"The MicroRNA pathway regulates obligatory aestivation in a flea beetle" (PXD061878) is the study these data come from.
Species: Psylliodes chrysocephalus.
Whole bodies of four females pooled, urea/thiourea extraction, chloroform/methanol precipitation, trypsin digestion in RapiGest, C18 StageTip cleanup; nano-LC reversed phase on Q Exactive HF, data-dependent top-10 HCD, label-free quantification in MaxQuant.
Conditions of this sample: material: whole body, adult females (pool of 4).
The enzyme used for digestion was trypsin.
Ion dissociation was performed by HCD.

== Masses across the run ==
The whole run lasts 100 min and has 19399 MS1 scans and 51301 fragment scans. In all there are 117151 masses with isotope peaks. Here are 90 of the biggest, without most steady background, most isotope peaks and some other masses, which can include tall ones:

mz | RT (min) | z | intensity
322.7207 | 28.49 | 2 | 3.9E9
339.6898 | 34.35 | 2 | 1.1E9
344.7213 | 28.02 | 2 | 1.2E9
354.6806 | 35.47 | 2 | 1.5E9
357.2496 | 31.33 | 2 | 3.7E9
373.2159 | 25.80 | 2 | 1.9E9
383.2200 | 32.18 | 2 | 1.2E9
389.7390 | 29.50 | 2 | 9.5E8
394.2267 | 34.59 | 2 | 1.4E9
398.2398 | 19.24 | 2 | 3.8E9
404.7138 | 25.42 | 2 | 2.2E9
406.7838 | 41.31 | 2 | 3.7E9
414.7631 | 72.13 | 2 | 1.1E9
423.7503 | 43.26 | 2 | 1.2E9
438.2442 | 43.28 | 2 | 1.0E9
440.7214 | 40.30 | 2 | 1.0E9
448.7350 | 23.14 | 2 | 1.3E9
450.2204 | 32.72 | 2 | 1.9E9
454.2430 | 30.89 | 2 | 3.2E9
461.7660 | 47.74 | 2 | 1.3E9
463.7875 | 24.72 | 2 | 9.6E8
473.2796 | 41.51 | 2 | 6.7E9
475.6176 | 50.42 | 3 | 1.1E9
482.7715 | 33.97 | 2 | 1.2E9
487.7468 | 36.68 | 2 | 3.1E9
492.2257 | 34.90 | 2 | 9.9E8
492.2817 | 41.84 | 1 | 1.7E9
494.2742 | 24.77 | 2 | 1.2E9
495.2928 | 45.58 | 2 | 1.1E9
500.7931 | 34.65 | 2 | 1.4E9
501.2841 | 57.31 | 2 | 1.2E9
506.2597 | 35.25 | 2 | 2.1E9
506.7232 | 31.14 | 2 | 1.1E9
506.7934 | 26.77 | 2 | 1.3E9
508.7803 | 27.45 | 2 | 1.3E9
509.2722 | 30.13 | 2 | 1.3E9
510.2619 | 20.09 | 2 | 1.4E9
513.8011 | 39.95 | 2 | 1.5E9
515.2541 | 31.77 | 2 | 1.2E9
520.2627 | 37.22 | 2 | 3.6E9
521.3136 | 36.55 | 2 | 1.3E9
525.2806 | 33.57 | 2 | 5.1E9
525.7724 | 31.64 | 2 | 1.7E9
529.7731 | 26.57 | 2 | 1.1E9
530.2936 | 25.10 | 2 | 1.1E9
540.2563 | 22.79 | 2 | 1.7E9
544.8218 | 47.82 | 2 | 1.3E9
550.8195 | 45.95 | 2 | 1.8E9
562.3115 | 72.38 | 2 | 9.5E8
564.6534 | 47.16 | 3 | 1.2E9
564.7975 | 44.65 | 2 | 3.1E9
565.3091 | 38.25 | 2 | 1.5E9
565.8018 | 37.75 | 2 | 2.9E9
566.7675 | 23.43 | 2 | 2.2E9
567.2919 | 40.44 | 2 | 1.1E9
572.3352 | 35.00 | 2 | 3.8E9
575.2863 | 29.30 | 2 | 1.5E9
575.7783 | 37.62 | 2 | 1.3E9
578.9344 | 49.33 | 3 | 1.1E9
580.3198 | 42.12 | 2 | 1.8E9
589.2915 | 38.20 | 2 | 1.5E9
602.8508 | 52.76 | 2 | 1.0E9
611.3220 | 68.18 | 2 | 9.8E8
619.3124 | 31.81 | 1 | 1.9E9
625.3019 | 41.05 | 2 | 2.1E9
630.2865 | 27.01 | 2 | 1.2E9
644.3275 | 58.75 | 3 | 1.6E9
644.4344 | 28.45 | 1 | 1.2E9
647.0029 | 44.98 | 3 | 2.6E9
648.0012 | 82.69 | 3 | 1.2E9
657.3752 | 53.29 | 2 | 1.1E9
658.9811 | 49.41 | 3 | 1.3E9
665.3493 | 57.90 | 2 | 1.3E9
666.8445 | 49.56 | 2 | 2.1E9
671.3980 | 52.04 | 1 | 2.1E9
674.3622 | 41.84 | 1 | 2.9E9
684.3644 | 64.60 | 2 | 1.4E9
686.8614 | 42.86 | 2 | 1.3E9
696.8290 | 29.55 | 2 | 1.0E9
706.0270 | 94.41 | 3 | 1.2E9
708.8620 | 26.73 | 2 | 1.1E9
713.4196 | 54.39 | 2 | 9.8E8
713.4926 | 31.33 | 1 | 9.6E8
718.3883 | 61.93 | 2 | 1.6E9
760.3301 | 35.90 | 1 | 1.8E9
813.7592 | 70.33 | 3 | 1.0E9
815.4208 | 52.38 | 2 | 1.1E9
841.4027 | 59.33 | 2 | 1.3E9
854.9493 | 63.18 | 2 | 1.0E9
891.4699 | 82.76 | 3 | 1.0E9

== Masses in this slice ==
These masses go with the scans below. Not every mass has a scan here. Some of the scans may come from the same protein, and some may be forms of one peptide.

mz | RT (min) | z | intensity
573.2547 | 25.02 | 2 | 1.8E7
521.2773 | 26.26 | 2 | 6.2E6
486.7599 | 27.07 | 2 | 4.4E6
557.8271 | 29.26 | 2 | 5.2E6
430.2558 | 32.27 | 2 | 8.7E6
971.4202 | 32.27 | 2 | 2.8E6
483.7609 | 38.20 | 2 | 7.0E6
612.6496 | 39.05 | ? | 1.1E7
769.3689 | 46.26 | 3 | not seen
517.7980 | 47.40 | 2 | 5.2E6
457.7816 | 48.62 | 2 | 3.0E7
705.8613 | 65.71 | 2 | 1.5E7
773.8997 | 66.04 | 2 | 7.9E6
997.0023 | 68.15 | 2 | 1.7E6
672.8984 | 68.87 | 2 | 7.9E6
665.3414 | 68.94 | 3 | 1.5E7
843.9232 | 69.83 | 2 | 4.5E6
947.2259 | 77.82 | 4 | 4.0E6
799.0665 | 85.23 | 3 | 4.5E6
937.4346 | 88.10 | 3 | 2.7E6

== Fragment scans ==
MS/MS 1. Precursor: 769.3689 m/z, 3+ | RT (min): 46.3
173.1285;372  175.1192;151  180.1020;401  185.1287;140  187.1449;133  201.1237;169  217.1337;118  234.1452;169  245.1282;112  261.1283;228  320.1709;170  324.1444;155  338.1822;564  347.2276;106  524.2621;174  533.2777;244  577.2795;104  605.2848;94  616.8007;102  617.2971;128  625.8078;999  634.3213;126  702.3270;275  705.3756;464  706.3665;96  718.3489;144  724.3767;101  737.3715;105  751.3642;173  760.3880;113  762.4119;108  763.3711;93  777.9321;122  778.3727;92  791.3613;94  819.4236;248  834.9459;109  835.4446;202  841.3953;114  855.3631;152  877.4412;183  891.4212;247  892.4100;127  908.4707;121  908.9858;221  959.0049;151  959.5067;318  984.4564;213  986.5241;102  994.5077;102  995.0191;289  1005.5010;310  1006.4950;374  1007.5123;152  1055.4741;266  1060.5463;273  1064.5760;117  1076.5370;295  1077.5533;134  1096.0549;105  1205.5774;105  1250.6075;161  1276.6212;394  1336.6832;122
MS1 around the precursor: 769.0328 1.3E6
Fragment matches: 533.2777 is y5 | 634.3213 is y6 +T | 762.4119 is y7 +K | 877.4412 is y8 +D | 1006.4950 is y9 +E | 577.2795 is y10^2 +F | 1250.6075 is y11 +P | 625.8078 is y11^2 | 791.3613 is y14^2 +DTD | 891.4212 is y16^2 +TV | 984.4564 is y17^2 +W | 702.3270 is y18^3 +H | 201.1237 is b2 +SL | 338.1822 is b3 +H | 524.2621 is b4 +W | 724.3767 is b6 +TV | 1055.4741 is b9 +DTD | 617.2971 is y6-NH3 | 616.8007 is y11-H2O^2 | 320.1709 is b3-H2O | 706.3665 is b6-H2O | 173.1285 is a2 | 217.1337 is int(PF-CO) | 245.1282 is int(PF) | 324.1444 is int(HW)
Top candidate: SLHWTVDTDPFEDKTPMGTK isolated at M+1
Est. probability: 0.99

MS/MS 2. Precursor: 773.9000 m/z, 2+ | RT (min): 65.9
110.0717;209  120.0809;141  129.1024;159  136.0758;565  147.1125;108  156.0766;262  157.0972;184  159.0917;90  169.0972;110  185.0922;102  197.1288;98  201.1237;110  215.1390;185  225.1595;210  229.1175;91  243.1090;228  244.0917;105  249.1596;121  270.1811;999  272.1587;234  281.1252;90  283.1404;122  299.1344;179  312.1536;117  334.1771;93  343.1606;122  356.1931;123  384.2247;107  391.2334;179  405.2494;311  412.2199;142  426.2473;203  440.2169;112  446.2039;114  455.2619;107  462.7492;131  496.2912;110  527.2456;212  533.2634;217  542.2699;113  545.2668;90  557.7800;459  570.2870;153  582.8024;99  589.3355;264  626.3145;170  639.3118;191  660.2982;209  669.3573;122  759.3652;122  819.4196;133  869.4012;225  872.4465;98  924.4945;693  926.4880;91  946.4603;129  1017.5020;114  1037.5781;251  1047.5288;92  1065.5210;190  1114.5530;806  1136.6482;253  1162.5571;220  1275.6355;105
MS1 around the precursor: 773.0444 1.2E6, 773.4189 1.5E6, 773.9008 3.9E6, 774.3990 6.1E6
Fragment matches: 156.0766 is y1 +H | 243.1090 is y2 +S | 356.1931 is y3 +L | 455.2619 is y4 +V | 570.2870 is y5 +D | 669.3573 is y6 +V | 946.4603 is y8 +NY | 1017.5020 is y9 +A | 1114.5530 is y10 +P | 557.7800 is y10^2 | 639.3118 is y11^2 +Y | 157.0972 is b2 +VG | 270.1811 is b3 +L | 129.1024 is a2 | 283.1404 is int(PAN) | 334.1771 is int(GLY) | 446.2039 is int(YPAN) | 660.2982 is int(PANYVD) | 110.0717 is immonium H | 136.0758 is immonium Y
Top candidate: VGLYPANYVDVLSH
Est. probability: 0.99

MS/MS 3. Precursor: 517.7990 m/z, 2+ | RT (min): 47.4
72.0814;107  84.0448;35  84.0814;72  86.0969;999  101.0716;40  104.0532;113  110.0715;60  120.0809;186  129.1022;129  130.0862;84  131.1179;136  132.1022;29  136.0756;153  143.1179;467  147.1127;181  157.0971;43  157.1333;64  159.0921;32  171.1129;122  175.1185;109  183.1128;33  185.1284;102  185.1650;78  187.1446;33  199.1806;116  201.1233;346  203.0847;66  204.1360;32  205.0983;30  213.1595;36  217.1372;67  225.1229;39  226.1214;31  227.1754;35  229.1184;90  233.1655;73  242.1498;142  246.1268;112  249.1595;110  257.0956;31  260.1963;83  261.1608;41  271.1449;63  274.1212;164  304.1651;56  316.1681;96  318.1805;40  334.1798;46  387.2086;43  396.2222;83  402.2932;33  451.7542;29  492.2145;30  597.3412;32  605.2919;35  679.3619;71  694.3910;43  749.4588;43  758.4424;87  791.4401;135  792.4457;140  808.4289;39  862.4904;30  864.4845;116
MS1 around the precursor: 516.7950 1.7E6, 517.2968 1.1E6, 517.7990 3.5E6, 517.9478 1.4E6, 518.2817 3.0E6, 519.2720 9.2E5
Fragment matches: 147.1127 is y1 +K | 260.1963 is y2 +I | 749.4588 is y6 | 864.4845 is y7 +D | 171.1129 is b2 +GL | 129.1022 is y1-H2O | 130.0862 is y1-NH3 | 143.1179 is a2 | 84.0448 is immonium Q-NH3 | 84.0814 is immonium K-NH3 | 86.0969 is immonium L/I | 101.0716 is immonium Q | 120.0809 is immonium F
Top candidate: GLDTQFLIK
Est. probability: 0.55
Close rivals: something unlisted, 0.45

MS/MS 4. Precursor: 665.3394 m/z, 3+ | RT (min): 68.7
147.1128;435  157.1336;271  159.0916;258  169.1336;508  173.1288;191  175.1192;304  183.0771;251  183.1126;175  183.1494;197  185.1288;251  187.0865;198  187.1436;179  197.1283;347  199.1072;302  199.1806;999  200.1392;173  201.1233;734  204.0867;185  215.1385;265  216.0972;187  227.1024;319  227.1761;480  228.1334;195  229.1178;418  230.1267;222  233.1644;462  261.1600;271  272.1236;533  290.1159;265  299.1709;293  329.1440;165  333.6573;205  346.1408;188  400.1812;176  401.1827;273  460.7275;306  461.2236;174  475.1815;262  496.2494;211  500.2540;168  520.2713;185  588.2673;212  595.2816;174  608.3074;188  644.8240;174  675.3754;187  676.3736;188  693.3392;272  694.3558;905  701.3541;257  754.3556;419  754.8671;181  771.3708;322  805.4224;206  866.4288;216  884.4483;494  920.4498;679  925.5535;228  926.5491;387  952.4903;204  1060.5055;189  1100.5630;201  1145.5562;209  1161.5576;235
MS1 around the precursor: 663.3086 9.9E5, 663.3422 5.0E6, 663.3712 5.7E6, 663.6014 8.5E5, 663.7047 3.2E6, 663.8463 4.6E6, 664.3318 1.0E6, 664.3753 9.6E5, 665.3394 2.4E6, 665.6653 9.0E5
Fragment matches: 147.1128 is y1 +K | 199.1072 is y3^2 +YS | 333.6573 is y6^2 +PGD | 866.4288 is y8 +SL | 644.8240 is y12^2 | 261.1600 is b2 +FL | 608.3074 is b5 +SPY | 233.1644 is a2
Top candidate: FLSPYPPPIDSLPGDYSK isolated at M+1
Est. probability: 0.65
Close rivals: something unlisted, 0.35

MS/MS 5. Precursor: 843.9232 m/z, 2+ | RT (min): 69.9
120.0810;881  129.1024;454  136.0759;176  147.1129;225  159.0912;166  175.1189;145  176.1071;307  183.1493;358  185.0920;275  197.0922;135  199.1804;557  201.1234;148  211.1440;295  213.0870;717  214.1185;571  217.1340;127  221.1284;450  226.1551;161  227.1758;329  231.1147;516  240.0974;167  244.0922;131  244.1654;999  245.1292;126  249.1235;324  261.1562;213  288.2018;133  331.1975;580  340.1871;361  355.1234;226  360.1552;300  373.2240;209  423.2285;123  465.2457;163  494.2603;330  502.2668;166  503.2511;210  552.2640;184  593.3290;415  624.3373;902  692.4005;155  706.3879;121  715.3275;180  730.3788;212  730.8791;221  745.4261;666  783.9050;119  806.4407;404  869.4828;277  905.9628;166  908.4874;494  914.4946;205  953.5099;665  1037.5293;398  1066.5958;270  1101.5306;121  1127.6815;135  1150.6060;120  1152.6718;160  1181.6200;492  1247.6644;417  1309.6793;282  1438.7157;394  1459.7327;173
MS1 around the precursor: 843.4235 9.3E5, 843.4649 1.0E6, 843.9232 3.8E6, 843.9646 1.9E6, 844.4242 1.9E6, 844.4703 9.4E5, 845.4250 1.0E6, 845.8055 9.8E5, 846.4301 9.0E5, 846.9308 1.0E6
Fragment matches: 147.1129 is y1 +K | 244.1654 is y2 +P | 331.1975 is y3 +S | 494.2603 is y4 +Y | 593.3290 is y5 +V | 692.4005 is y6 +V | 806.4407 is y7 +N | 953.5099 is y8 +F | 1066.5958 is y9 +L | 1181.6200 is y10 +D | 1309.6793 is y11 +Q | 1438.7157 is y12 +E | 249.1235 is b2 +FT | 129.1024 is y1-H2O | 226.1551 is y2-H2O | 231.1147 is b2-H2O | 360.1552 is b3-H2O | 221.1284 is a2 | 120.0810 is immonium F | 136.0759 is immonium Y
Top candidate: FTEQDLFNVVYSPK
Est. probability: 0.99

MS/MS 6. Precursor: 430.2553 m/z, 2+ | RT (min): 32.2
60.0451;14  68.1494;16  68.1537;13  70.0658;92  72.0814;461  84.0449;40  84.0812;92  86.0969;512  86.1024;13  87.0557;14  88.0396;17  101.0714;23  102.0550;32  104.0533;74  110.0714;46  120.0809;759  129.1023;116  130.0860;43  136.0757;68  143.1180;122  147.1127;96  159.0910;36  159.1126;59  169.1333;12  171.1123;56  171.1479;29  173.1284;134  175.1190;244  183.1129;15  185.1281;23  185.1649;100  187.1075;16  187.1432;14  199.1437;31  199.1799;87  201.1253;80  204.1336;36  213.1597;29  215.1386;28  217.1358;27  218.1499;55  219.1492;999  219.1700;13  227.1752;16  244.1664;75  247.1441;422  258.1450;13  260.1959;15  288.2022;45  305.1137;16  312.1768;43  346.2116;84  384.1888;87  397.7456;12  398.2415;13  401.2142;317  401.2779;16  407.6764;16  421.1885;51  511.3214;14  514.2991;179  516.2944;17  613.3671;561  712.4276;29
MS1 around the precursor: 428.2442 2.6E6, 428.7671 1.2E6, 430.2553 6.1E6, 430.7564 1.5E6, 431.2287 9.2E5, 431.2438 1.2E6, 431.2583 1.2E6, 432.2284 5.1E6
Fragment matches: 175.1190 is y1 +R | 401.2142 is y3 +PE | 514.2991 is y4 +I | 613.3671 is y5 +V | 247.1441 is b2 +FV | 346.2116 is b3 +V | 384.1888 is y3-NH3 | 219.1492 is a2 | 171.1479 is int(VV-CO) | 185.1649 is int(VI-CO) | 199.1437 is int(VV) | 213.1597 is int(VI) | 70.0658 is immonium P | 72.0814 is immonium V | 84.0449 is immonium E-H2O | 86.0969 is immonium L/I | 102.0550 is immonium E | 120.0809 is immonium F
Top candidate: FVVIPER
Est. probability: 0.98

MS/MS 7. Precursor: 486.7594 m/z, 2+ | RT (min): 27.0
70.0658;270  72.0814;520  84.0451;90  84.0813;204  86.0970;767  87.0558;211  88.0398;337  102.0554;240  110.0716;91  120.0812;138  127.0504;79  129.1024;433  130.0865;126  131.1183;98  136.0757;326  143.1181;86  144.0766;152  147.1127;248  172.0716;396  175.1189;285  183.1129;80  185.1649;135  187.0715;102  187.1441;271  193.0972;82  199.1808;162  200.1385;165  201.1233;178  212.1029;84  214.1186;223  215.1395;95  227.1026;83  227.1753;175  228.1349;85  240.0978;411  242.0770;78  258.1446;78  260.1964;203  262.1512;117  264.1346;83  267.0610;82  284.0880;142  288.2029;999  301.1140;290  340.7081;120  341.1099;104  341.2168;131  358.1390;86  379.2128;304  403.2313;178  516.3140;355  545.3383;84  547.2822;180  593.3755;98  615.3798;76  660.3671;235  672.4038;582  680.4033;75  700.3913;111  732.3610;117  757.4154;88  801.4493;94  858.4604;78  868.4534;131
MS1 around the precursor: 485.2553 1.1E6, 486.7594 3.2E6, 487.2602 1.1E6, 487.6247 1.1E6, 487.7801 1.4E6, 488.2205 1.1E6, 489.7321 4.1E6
Fragment matches: 175.1189 is y1 +R | 288.2029 is y2 +I | 403.2313 is y3 +D | 516.3140 is y4 +I | 615.3798 is y5 +V | 672.4038 is y6 +G | 801.4493 is y7 +E | 858.4604 is y8 +G | 172.0716 is b2 +NG | 301.1140 is b3 +E | 358.1390 is b4 +G | 284.0880 is b3-NH3 | 341.1099 is b4-NH3 | 87.0558 is a1 | 144.0766 is a2 | 187.0715 is int(GE) | 72.0814 is immonium V | 84.0451 is immonium E-H2O | 86.0970 is immonium L/I | 88.0398 is immonium D | 102.0554 is immonium E
Top candidate: NGEGVIDIR
Est. probability: 0.99

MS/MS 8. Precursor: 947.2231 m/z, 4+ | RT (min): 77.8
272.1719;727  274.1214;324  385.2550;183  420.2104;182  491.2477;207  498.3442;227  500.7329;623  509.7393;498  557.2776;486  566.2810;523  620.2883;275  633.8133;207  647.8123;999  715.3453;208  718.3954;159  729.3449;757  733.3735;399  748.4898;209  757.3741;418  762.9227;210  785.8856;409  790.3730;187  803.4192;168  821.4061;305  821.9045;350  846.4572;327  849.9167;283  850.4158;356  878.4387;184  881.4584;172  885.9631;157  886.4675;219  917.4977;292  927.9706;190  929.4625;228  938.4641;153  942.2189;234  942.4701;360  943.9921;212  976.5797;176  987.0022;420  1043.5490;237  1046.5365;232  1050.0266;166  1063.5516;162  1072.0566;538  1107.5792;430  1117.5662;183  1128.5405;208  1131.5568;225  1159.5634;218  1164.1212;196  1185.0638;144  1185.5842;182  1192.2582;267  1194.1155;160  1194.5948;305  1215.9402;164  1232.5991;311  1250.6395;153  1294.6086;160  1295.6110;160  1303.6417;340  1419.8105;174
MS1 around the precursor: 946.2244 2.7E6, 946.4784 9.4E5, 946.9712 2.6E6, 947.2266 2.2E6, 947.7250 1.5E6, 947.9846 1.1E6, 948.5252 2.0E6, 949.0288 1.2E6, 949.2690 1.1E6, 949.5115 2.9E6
Fragment matches: 272.1719 is y2 +PR | 385.2550 is y3 +I | 498.3442 is y4 +L | 748.4898 is y6 +HI | 1419.8105 is y12 | 885.9631 is y15^2 +TSY | 987.0022 is y17^2 +SD | 1043.5490 is y18^2 +L | 1072.0566 is y19^2 +G | 1107.5792 is y20^2 +A | 1164.1212 is y21^2 +L | 509.7393 is b10^2 | 1131.5568 is b11 +I | 566.2810 is b11^2 | 1294.6086 is b12 +Y | 647.8123 is b12^2 | 729.3449 is b13^2 +Y | 785.8856 is b14^2 +L | 821.4061 is b15^2 +A | 849.9167 is b16^2 +G | 1063.5516 is y19-NH3^2 | 500.7329 is b10-H2O^2 | 557.2776 is b11-H2O^2 | 942.2189 is parent-H2O^4 | 942.4701 is parent-NH3^4 | 821.9045 is b15^2 isotope | 850.4158 is b16^2 isotope | 886.4675 is y15^2 isotope | 1295.6110 is b12 isotope
Top candidate: HQSAHLDAGTIYYLAGLSDTSYTNEVLDHILIPR isolated at M+2
Est. probability: 0.90

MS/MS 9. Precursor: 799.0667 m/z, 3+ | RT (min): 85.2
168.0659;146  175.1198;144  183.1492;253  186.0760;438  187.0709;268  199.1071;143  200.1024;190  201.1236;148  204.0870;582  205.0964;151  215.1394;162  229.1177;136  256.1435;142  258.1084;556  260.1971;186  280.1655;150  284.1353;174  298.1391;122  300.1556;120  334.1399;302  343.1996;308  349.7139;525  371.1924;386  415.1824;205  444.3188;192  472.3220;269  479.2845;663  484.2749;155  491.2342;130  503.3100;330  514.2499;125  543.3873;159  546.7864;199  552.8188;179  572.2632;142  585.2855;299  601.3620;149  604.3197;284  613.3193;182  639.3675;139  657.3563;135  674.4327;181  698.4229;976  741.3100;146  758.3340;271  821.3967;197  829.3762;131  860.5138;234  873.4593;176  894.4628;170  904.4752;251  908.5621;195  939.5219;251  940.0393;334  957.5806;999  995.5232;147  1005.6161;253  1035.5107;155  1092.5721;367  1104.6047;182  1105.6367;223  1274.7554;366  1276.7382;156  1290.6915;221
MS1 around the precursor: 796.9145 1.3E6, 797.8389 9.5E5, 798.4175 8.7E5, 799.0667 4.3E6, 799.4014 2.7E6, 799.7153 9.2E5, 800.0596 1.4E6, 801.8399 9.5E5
Fragment matches: 260.1971 is y2 +LK | 444.3188 is y4 +AI | 543.3873 is y5 +V | 674.4327 is y6 +M | 860.5138 is y7 +W | 479.2845 is y8^2 +P | 552.8188 is y9^2 +F | 1290.6915 is y11 +GE | 215.1394 is b2 +IT | 343.1996 is b4 +GA | 572.2632 is b6 +ND | 758.3340 is b8 +GE | 829.3762 is b9 +A | 741.3100 is b8-NH3
Top candidate: ITGANDGEAQFGEFPWMVAILK isolated at M+1
Est. probability: 0.99

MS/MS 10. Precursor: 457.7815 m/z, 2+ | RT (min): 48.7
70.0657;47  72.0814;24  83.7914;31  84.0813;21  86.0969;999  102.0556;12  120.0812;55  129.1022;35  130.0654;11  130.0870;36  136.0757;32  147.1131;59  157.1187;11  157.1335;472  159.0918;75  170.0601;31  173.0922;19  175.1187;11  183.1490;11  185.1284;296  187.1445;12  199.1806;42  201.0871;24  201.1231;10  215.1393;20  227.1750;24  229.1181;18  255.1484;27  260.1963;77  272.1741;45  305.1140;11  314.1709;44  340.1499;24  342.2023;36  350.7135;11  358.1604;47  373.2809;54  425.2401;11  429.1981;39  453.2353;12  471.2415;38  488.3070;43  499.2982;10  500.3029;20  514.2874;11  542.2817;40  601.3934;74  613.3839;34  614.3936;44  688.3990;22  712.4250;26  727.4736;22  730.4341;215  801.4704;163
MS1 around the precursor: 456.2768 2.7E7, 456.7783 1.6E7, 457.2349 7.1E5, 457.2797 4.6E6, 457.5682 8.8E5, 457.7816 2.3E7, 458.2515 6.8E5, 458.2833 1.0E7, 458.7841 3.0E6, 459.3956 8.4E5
Fragment matches: 147.1131 is y1 +K | 260.1963 is y2 +L | 373.2809 is y3 +L | 488.3070 is y4 +D | 601.3934 is y5 +L | 730.4341 is y6 +E | 801.4704 is y7 +A | 185.1284 is b2 +LA | 314.1709 is b3 +E | 542.2817 is b5 +LD | 129.1022 is y1-H2O | 130.0870 is y1-NH3 | 712.4250 is y6-H2O | 157.1335 is a2 | 514.2874 is a5 | 173.0922 is int(AE-CO) | 199.1806 is int(LL-CO) | 201.0871 is int(AE) | 201.1231 is int(LD-CO) | 227.1750 is int(LL) | 229.1181 is int(LD) | 340.1499 is int(ELD-H2O) | 342.2023 is int(LDL) | 358.1604 is int(ELD) | 429.1981 is int(AELD) | 471.2415 is int(ELDL) | 84.0813 is immonium K-NH3 | 86.0969 is immonium L/I | 102.0556 is immonium E
Top candidate: LAELDLLK
Est. probability: 0.98

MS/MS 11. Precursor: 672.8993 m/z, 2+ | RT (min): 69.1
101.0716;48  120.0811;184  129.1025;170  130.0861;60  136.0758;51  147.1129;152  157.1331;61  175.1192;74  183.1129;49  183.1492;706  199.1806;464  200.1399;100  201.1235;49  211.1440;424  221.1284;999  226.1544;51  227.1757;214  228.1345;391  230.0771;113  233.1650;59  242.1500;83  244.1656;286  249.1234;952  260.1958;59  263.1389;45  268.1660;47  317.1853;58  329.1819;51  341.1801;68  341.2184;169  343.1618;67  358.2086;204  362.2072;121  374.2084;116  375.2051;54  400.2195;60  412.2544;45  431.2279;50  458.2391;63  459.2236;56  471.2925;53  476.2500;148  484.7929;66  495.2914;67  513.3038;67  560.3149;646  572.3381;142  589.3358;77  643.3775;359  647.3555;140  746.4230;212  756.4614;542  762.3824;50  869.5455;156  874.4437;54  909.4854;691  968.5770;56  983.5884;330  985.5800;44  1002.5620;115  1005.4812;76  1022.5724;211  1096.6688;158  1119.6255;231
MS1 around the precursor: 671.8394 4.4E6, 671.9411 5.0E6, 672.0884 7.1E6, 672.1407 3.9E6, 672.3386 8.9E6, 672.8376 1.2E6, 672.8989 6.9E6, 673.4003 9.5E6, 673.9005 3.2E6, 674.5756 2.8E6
Fragment matches: 147.1129 is y1 +K | 244.1656 is y2 +P | 358.2086 is y3 +N | 471.2925 is y4 +L | 572.3381 is y5 +T | 643.3775 is y6 +A | 756.4614 is y7 +I | 869.5455 is y8 +I | 983.5884 is y9 +N | 1096.6688 is y10 +I | 249.1234 is b2 +TF | 362.2072 is b3 +I | 476.2500 is b4 +N | 589.3358 is b5 +I | 129.1025 is y1-H2O | 130.0861 is y1-NH3 | 226.1544 is y2-H2O | 341.1801 is y3-NH3 | 458.2391 is b4-H2O | 459.2236 is b4-NH3 | 221.1284 is a2 | 199.1806 is int(II-CO) | 200.1399 is int(IN-CO) | 227.1757 is int(II) | 228.1345 is int(IN) | 329.1819 is int(TLN) | 341.2184 is int(INI) | 375.2051 is int(FIN) | 400.2195 is int(ATLN) | 412.2544 is int(NIIA) | 120.0811 is immonium F
Top candidate: TFINIIATLNPK
Est. probability: 0.99

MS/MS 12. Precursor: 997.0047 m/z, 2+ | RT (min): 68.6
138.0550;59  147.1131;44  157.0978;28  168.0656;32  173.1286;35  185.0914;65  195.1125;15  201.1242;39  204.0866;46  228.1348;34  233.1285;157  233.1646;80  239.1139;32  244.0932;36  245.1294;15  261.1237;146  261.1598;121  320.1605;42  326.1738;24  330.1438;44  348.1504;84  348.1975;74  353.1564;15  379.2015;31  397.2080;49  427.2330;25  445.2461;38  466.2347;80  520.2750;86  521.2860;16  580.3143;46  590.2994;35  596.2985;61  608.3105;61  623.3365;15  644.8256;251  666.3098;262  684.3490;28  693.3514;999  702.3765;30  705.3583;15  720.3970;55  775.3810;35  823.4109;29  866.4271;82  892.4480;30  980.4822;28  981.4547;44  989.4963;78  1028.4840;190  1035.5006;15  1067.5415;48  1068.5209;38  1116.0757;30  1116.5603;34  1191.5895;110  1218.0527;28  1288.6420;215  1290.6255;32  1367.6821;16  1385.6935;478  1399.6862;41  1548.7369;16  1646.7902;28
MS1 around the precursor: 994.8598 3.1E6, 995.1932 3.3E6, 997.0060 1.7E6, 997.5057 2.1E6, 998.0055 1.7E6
Fragment matches: 147.1131 is y1 +K | 397.2080 is y3 +YS | 666.3098 is y6 +PGD | 866.4271 is y8 +SL | 981.4547 is y9 +D | 1191.5895 is y11 +PI | 596.2985 is y11^2 | 1288.6420 is y12 +P | 644.8256 is y12^2 | 1385.6935 is y13 +P | 693.3514 is y13^2 | 823.4109 is y15^2 +PY | 261.1598 is b2 +FL | 445.2461 is b4 +SP | 608.3105 is b5 +Y | 705.3583 is b6 +P | 379.2015 is y3-H2O | 1367.6821 is y13-H2O | 684.3490 is y13-H2O^2 | 427.2330 is b4-H2O | 590.2994 is b5-H2O | 233.1646 is a2 | 580.3143 is a5 | 157.0978 is int(SP-CO) | 173.1286 is int(LS-CO) | 185.0914 is int(SP) | 195.1125 is int(PP) | 201.1242 is int(LS) | 233.1285 is int(PY-CO) | 261.1237 is int(PY) | 326.1738 is int(PID) | 520.2750 is int(PPPID) | 623.3365 is int(PPIDSL)
Top candidate: FLSPYPPPIDSLPGDYSK
Est. probability: 0.99

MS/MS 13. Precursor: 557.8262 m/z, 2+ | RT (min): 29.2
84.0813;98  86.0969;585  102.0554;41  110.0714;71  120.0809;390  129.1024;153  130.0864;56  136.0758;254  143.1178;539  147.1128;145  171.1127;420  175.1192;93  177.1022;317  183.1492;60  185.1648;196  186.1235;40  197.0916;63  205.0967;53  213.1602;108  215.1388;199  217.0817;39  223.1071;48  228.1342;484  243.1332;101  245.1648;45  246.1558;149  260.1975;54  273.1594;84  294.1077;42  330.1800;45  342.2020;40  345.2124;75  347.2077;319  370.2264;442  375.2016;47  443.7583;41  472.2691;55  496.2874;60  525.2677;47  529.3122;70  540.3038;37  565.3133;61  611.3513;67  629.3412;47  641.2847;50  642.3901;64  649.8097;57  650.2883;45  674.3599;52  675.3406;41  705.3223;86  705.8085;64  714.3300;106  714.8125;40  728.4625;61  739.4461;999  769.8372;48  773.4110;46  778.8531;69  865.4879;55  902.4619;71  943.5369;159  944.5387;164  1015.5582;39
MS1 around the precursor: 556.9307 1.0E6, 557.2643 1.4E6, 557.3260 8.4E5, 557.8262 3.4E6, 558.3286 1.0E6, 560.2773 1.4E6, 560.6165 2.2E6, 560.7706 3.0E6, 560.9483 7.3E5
Fragment matches: 147.1128 is y1 +K | 529.3122 is y4 +ERP | 642.3901 is y5 +I | 739.4461 is y6 +P | 370.2264 is y6^2 | 443.7583 is y7^2 +F | 943.5369 is y8 +G | 472.2691 is y8^2 | 171.1127 is b2 +GI | 228.1342 is b3 +G | 375.2016 is b4 +F | 129.1024 is y1-H2O | 130.0864 is y1-NH3 | 143.1178 is a2 | 347.2077 is a4 | 177.1022 is int(GF-CO) | 205.0967 is int(GF) | 215.1388 is int(IE-CO) | 243.1332 is int(IE) | 496.2874 is int(PIER) | 84.0813 is immonium K-NH3 | 86.0969 is immonium L/I | 102.0554 is immonium E | 120.0809 is immonium F | 944.5387 is y8 isotope
Top candidate: GIGFPIERPK isolated at M+1
Est. probability: 0.85
Close rivals: something unlisted, 0.15

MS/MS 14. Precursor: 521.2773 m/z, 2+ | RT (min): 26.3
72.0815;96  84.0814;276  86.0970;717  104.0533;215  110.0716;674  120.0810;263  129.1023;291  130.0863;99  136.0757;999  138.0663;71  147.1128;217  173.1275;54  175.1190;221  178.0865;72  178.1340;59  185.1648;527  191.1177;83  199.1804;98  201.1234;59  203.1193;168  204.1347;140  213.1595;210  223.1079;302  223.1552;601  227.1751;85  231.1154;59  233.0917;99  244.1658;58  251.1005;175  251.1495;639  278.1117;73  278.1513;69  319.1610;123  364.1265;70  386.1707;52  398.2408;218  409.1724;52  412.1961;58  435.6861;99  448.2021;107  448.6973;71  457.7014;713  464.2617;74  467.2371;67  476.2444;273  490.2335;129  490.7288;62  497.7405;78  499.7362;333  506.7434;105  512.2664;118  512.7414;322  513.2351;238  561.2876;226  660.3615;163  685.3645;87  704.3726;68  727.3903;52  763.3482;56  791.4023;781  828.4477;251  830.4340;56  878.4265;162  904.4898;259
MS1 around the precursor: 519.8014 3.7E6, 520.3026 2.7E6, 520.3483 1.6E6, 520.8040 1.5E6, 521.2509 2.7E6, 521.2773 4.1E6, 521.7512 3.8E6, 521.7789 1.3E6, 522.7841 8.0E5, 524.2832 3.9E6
Fragment matches: 175.1190 is y1 +R | 704.3726 is y5 | 791.4023 is y6 +S | 904.4898 is y7 +L | 251.1495 is b2 +HL | 223.1552 is a2 | 512.2664 is parent-H2O^2 | 86.0970 is immonium L/I | 110.0716 is immonium H
Top candidate: HLSTLWER
Est. probability: 0.99
Apparently also in the isolation window: YSMVIEDGK (2+, m/z 521.25): 147.1128 is y1 | 204.1347 is y2 | 251.1005 is b2 | 319.1610 is y3 | 448.2021 is y4 | 561.2876 is y5 | 878.4265 is y8

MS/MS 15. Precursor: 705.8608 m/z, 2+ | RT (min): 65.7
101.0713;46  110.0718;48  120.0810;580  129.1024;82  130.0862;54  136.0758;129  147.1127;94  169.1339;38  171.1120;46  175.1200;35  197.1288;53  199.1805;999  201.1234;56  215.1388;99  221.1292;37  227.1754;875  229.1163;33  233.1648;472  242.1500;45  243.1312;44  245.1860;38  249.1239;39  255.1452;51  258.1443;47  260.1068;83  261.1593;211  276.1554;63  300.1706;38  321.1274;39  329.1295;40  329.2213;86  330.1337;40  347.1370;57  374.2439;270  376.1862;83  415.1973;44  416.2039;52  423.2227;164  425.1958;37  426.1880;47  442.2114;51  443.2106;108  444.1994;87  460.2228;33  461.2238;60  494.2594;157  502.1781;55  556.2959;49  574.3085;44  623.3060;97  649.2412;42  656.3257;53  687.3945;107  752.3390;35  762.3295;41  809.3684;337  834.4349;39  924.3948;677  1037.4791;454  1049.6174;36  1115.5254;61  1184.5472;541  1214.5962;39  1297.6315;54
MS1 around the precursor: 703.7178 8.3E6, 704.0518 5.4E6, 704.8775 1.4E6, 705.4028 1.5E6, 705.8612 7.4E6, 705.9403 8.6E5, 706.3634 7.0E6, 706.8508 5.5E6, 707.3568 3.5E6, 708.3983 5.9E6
Fragment matches: 147.1127 is y1 +K | 276.1554 is y2 +E | 423.2227 is y3 +F | 494.2594 is y4 +A | 623.3060 is y5 +E | 752.3390 is y6 +E | 809.3684 is y7 +G | 924.3948 is y8 +D | 1037.4791 is y9 +L | 1184.5472 is y10 +F | 1297.6315 is y11 +L | 227.1754 is b2 +LL | 374.2439 is b3 +F | 129.1024 is y1-H2O | 130.0862 is y1-NH3 | 258.1443 is y2-H2O | 199.1805 is a2 | 201.1234 is int(LD-CO) | 229.1163 is int(LD) | 233.1648 is int(LF-CO) | 261.1593 is int(LF) | 376.1862 is int(FLD) | 120.0810 is immonium F
Top candidate: LLFLDGEEAFEK
Est. probability: 0.99

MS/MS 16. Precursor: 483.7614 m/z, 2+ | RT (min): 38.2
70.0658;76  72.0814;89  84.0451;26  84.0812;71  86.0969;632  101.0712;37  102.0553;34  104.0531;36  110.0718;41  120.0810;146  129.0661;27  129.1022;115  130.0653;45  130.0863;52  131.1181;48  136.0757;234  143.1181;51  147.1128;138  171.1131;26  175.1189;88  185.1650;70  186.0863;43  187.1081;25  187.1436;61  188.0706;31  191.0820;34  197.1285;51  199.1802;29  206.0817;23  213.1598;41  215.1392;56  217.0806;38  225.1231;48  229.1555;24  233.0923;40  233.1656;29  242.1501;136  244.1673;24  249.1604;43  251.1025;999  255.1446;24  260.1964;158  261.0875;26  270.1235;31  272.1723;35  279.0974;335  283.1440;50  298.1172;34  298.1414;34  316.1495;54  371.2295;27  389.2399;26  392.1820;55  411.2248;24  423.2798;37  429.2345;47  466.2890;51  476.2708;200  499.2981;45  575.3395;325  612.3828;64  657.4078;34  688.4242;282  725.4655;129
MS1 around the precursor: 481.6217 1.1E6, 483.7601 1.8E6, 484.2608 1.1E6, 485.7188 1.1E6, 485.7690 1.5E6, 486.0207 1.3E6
Fragment matches: 147.1128 is y1 +K | 260.1964 is y2 +L | 389.2399 is y3 +E | 476.2708 is y4 +S | 575.3395 is y5 +V | 688.4242 is y6 +I | 279.0974 is b2 +DY | 392.1820 is b3 +I | 129.1022 is y1-H2O | 130.0863 is y1-NH3 | 371.2295 is y3-H2O | 261.0875 is b2-H2O | 251.1025 is a2 | 185.1650 is int(IV-CO) | 187.1081 is int(VS) | 213.1598 is int(IV) | 217.0806 is int(SE) | 298.1414 is int(VSE-H2O) | 316.1495 is int(VSE) | 429.2345 is int(IVSE) | 72.0814 is immonium V | 84.0451 is immonium E-H2O | 84.0812 is immonium K-NH3 | 86.0969 is immonium L/I | 102.0553 is immonium E | 136.0757 is immonium Y
Top candidate: DYIVSELK
Est. probability: 0.99

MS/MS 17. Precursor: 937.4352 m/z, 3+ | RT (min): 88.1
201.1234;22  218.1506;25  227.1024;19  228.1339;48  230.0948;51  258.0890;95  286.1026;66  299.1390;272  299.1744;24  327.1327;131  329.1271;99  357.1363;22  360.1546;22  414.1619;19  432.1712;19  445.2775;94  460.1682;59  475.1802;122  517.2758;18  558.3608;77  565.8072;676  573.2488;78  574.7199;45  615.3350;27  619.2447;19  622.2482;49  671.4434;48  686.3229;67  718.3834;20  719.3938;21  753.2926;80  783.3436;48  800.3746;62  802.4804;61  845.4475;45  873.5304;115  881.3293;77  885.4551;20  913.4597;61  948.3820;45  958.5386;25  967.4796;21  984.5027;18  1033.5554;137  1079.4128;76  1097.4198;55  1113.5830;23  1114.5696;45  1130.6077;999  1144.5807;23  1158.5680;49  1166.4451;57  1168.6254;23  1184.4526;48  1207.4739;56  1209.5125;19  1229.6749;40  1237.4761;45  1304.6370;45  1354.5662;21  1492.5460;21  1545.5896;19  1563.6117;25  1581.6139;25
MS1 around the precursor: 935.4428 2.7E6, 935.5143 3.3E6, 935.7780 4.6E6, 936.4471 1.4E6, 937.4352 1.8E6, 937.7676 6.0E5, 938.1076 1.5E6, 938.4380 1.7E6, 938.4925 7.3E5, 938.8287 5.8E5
Fragment matches: 218.1506 is y2 +AK | 445.2775 is y4 +NL | 558.3608 is y5 +L | 671.4434 is y6 +I | 802.4804 is y7 +M | 873.5304 is y8 +A | 1033.5554 is y9 +C[Carbamidomethyl] | 517.2758 is y9^2 | 1130.6077 is y10 +P | 565.8072 is y10^2 | 1229.6749 is y11 +V | 615.3350 is y11^2 | 327.1327 is b2 +YY | 948.3820 is b7 | 1079.4128 is b8 +M | 1207.4739 is b10 +GA | 1581.6139 is b14 | 201.1234 is y2-NH3 | 1113.5830 is y10-NH3 | 1492.5460 is b13-H2O | 1563.6117 is b14-H2O | 299.1390 is a2 | 228.1339 is int(LN) | 230.0948 is int(PC[Carbamidomethyl]-CO) | 258.0890 is int(PC[Carbamidomethyl]) | 329.1271 is int(PC[Carbamidomethyl]A) | 360.1546 is int(PDF) | 460.1682 is int(PC[Carbamidomethyl]AM) | 475.1802 is int(PDFD) | 573.2488 is int(PC[Carbamidomethyl]AMI) | 622.2482 is int(PDFDF) | 753.2926 is int(PDFDFM)
Top candidate: YYPDFDFMGATDSAVPC[Carbamidomethyl]AMILNLAK
Est. probability: 0.99

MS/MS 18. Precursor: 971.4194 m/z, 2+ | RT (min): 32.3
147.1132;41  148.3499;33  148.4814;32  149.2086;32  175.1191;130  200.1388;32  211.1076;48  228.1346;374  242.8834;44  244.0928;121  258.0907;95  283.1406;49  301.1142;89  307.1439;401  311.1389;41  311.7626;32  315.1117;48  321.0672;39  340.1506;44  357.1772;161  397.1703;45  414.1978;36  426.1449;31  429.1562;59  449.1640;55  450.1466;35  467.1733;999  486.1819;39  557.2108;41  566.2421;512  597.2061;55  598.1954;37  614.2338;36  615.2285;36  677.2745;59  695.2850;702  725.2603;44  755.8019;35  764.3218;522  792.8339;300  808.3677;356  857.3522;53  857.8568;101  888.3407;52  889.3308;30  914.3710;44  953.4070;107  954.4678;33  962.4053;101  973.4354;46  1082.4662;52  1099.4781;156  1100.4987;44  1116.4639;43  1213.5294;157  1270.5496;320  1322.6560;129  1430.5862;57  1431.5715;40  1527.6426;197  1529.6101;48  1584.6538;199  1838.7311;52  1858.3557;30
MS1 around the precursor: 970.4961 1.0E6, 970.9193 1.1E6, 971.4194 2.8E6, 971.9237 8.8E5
Fragment matches: 147.1132 is y1 +K | 307.1439 is y2 +C[Carbamidomethyl] | 467.1733 is y3 +C[Carbamidomethyl] | 566.2421 is y4 +V | 695.2850 is y5 +E | 808.3677 is y6 +I | 1099.4781 is y8 +QY | 1213.5294 is y9 +N | 1270.5496 is y10 +G | 1430.5862 is y11 +C[Carbamidomethyl] | 1527.6426 is y12 +P | 764.3218 is y12^2 | 1584.6538 is y13 +G | 792.8339 is y13^2 | 857.3522 is y14^2 +E | 914.3710 is y15^2 +N | 228.1346 is b2 +IN | 357.1772 is b3 +E | 414.1978 is b4 +G | 449.1640 is y3-H2O | 450.1466 is y3-NH3 | 677.2745 is y5-H2O | 953.4070 is y7-H2O | 1082.4662 is y8-NH3 | 755.8019 is y12-NH3^2 | 211.1076 is b2-NH3 | 340.1506 is b3-NH3 | 397.1703 is b4-NH3 | 200.1388 is a2 | 962.4053 is parent-NH3^2 | 244.0928 is int(NE) | 258.0907 is int(PC[Carbamidomethyl]) | 301.1142 is int(NEG) | 315.1117 is int(GPC[Carbamidomethyl]) | 321.0672 is int(C[Carbamidomethyl]C[Carbamidomethyl]) | 429.1562 is int(PC[Carbamidomethyl]GN) | 557.2108 is int(PC[Carbamidomethyl]GNQ) | 857.8568 is y14^2 isotope
Top candidate: INEGPC[Carbamidomethyl]GNQYIEVC[Carbamidomethyl]C[Carbamidomethyl]K isolated at M+1
Est. probability: 0.99

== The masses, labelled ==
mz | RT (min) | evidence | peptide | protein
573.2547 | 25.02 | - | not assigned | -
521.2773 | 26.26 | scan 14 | HLSTLWER | Glutaminyl-peptide cyclotransferase (A0A9P0GEV3)
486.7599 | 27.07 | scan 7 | NGEGVIDIR | Phenoloxidase-activating factor 2 (A0A9P0GAW6)
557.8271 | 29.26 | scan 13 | GIGFPIERPK isolated at M+1 | Citrate synthase (A0A9P0GCZ5)
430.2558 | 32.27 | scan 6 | FVVIPER | 39S ribosomal protein L41, mitochondrial (A0A9P0GH24)
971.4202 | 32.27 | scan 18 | INEGPC[Carbamidomethyl]GNQYIEVC[Carbamidomethyl]C[Carbamidomethyl]K isolated at M+1 | Phenoloxidase-activating factor 2 (A0A9P0GAW6)
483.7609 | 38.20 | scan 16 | DYIVSELK | Glutaminyl-peptide cyclotransferase (A0A9P0GEV3)
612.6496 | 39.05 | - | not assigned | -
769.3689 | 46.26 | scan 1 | SLHWTVDTDPFEDKTPMGTK isolated at M+1 | Glutaminyl-peptide cyclotransferase (A0A9P0GEV3)
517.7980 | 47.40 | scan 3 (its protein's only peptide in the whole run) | GLDTQFLIK (uncertain) | Fibronectin type-III domain-containing protein (A0A9P0DAL4), if the peptide is right (rests on one peptide)
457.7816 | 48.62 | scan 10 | LAELDLLK | Glutaminyl-peptide cyclotransferase (A0A9P0GEV3)
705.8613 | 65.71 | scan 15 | LLFLDGEEAFEK | Glutaminyl-peptide cyclotransferase (A0A9P0GEV3)
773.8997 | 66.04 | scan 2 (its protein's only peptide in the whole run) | VGLYPANYVDVLSH | Protein kinase C and casein kinase substrate in neurons protein 1 (A0A9P0D618) (rests on one peptide)
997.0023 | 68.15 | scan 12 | FLSPYPPPIDSLPGDYSK | Eukaryotic translation initiation factor 3 subunit L (A0A9P0CTX8)
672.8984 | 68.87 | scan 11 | TFINIIATLNPK | Glutaminyl-peptide cyclotransferase (A0A9P0GEV3)
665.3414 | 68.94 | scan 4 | FLSPYPPPIDSLPGDYSK isolated at M+1 (uncertain) | Eukaryotic translation initiation factor 3 subunit L (A0A9P0CTX8), if the peptide is right
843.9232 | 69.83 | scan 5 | FTEQDLFNVVYSPK | 39S ribosomal protein L41, mitochondrial (A0A9P0GH24)
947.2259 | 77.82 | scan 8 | HQSAHLDAGTIYYLAGLSDTSYTNEVLDHILIPR isolated at M+2 | Glutaminyl-peptide cyclotransferase (A0A9P0GEV3)
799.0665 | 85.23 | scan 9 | ITGANDGEAQFGEFPWMVAILK isolated at M+1 | Phenoloxidase-activating factor 2 (A0A9P0GAW6)
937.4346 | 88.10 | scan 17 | YYPDFDFMGATDSAVPC[Carbamidomethyl]AMILNLAK | Glutaminyl-peptide cyclotransferase (A0A9P0GEV3)

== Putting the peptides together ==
- Scans 1, 8, 10, 11, 14, 15, 16 and 17: 8 peptides of Glutaminyl-peptide cyclotransferase (PSYICH_LOCUS7866, A0A9P0GEV3). These scans cover residues 30-63, 75-114, 129-153, 172-183, 195-202 and 257-264 of its 353 residues.
- Scans 5 and 6: 2 peptides of 39S ribosomal protein L41, mitochondrial (PSYICH_LOCUS11456, A0A9P0GH24). These scans cover residues 68-74 and 104-117 of its 159 residues.
- Scans 7, 9 and 18: 3 peptides of Phenoloxidase-activating factor 2 (PSYICH_LOCUS8850, A0A9P0GAW6). These scans cover residues 92-116 and 148-169 of its 412 residues.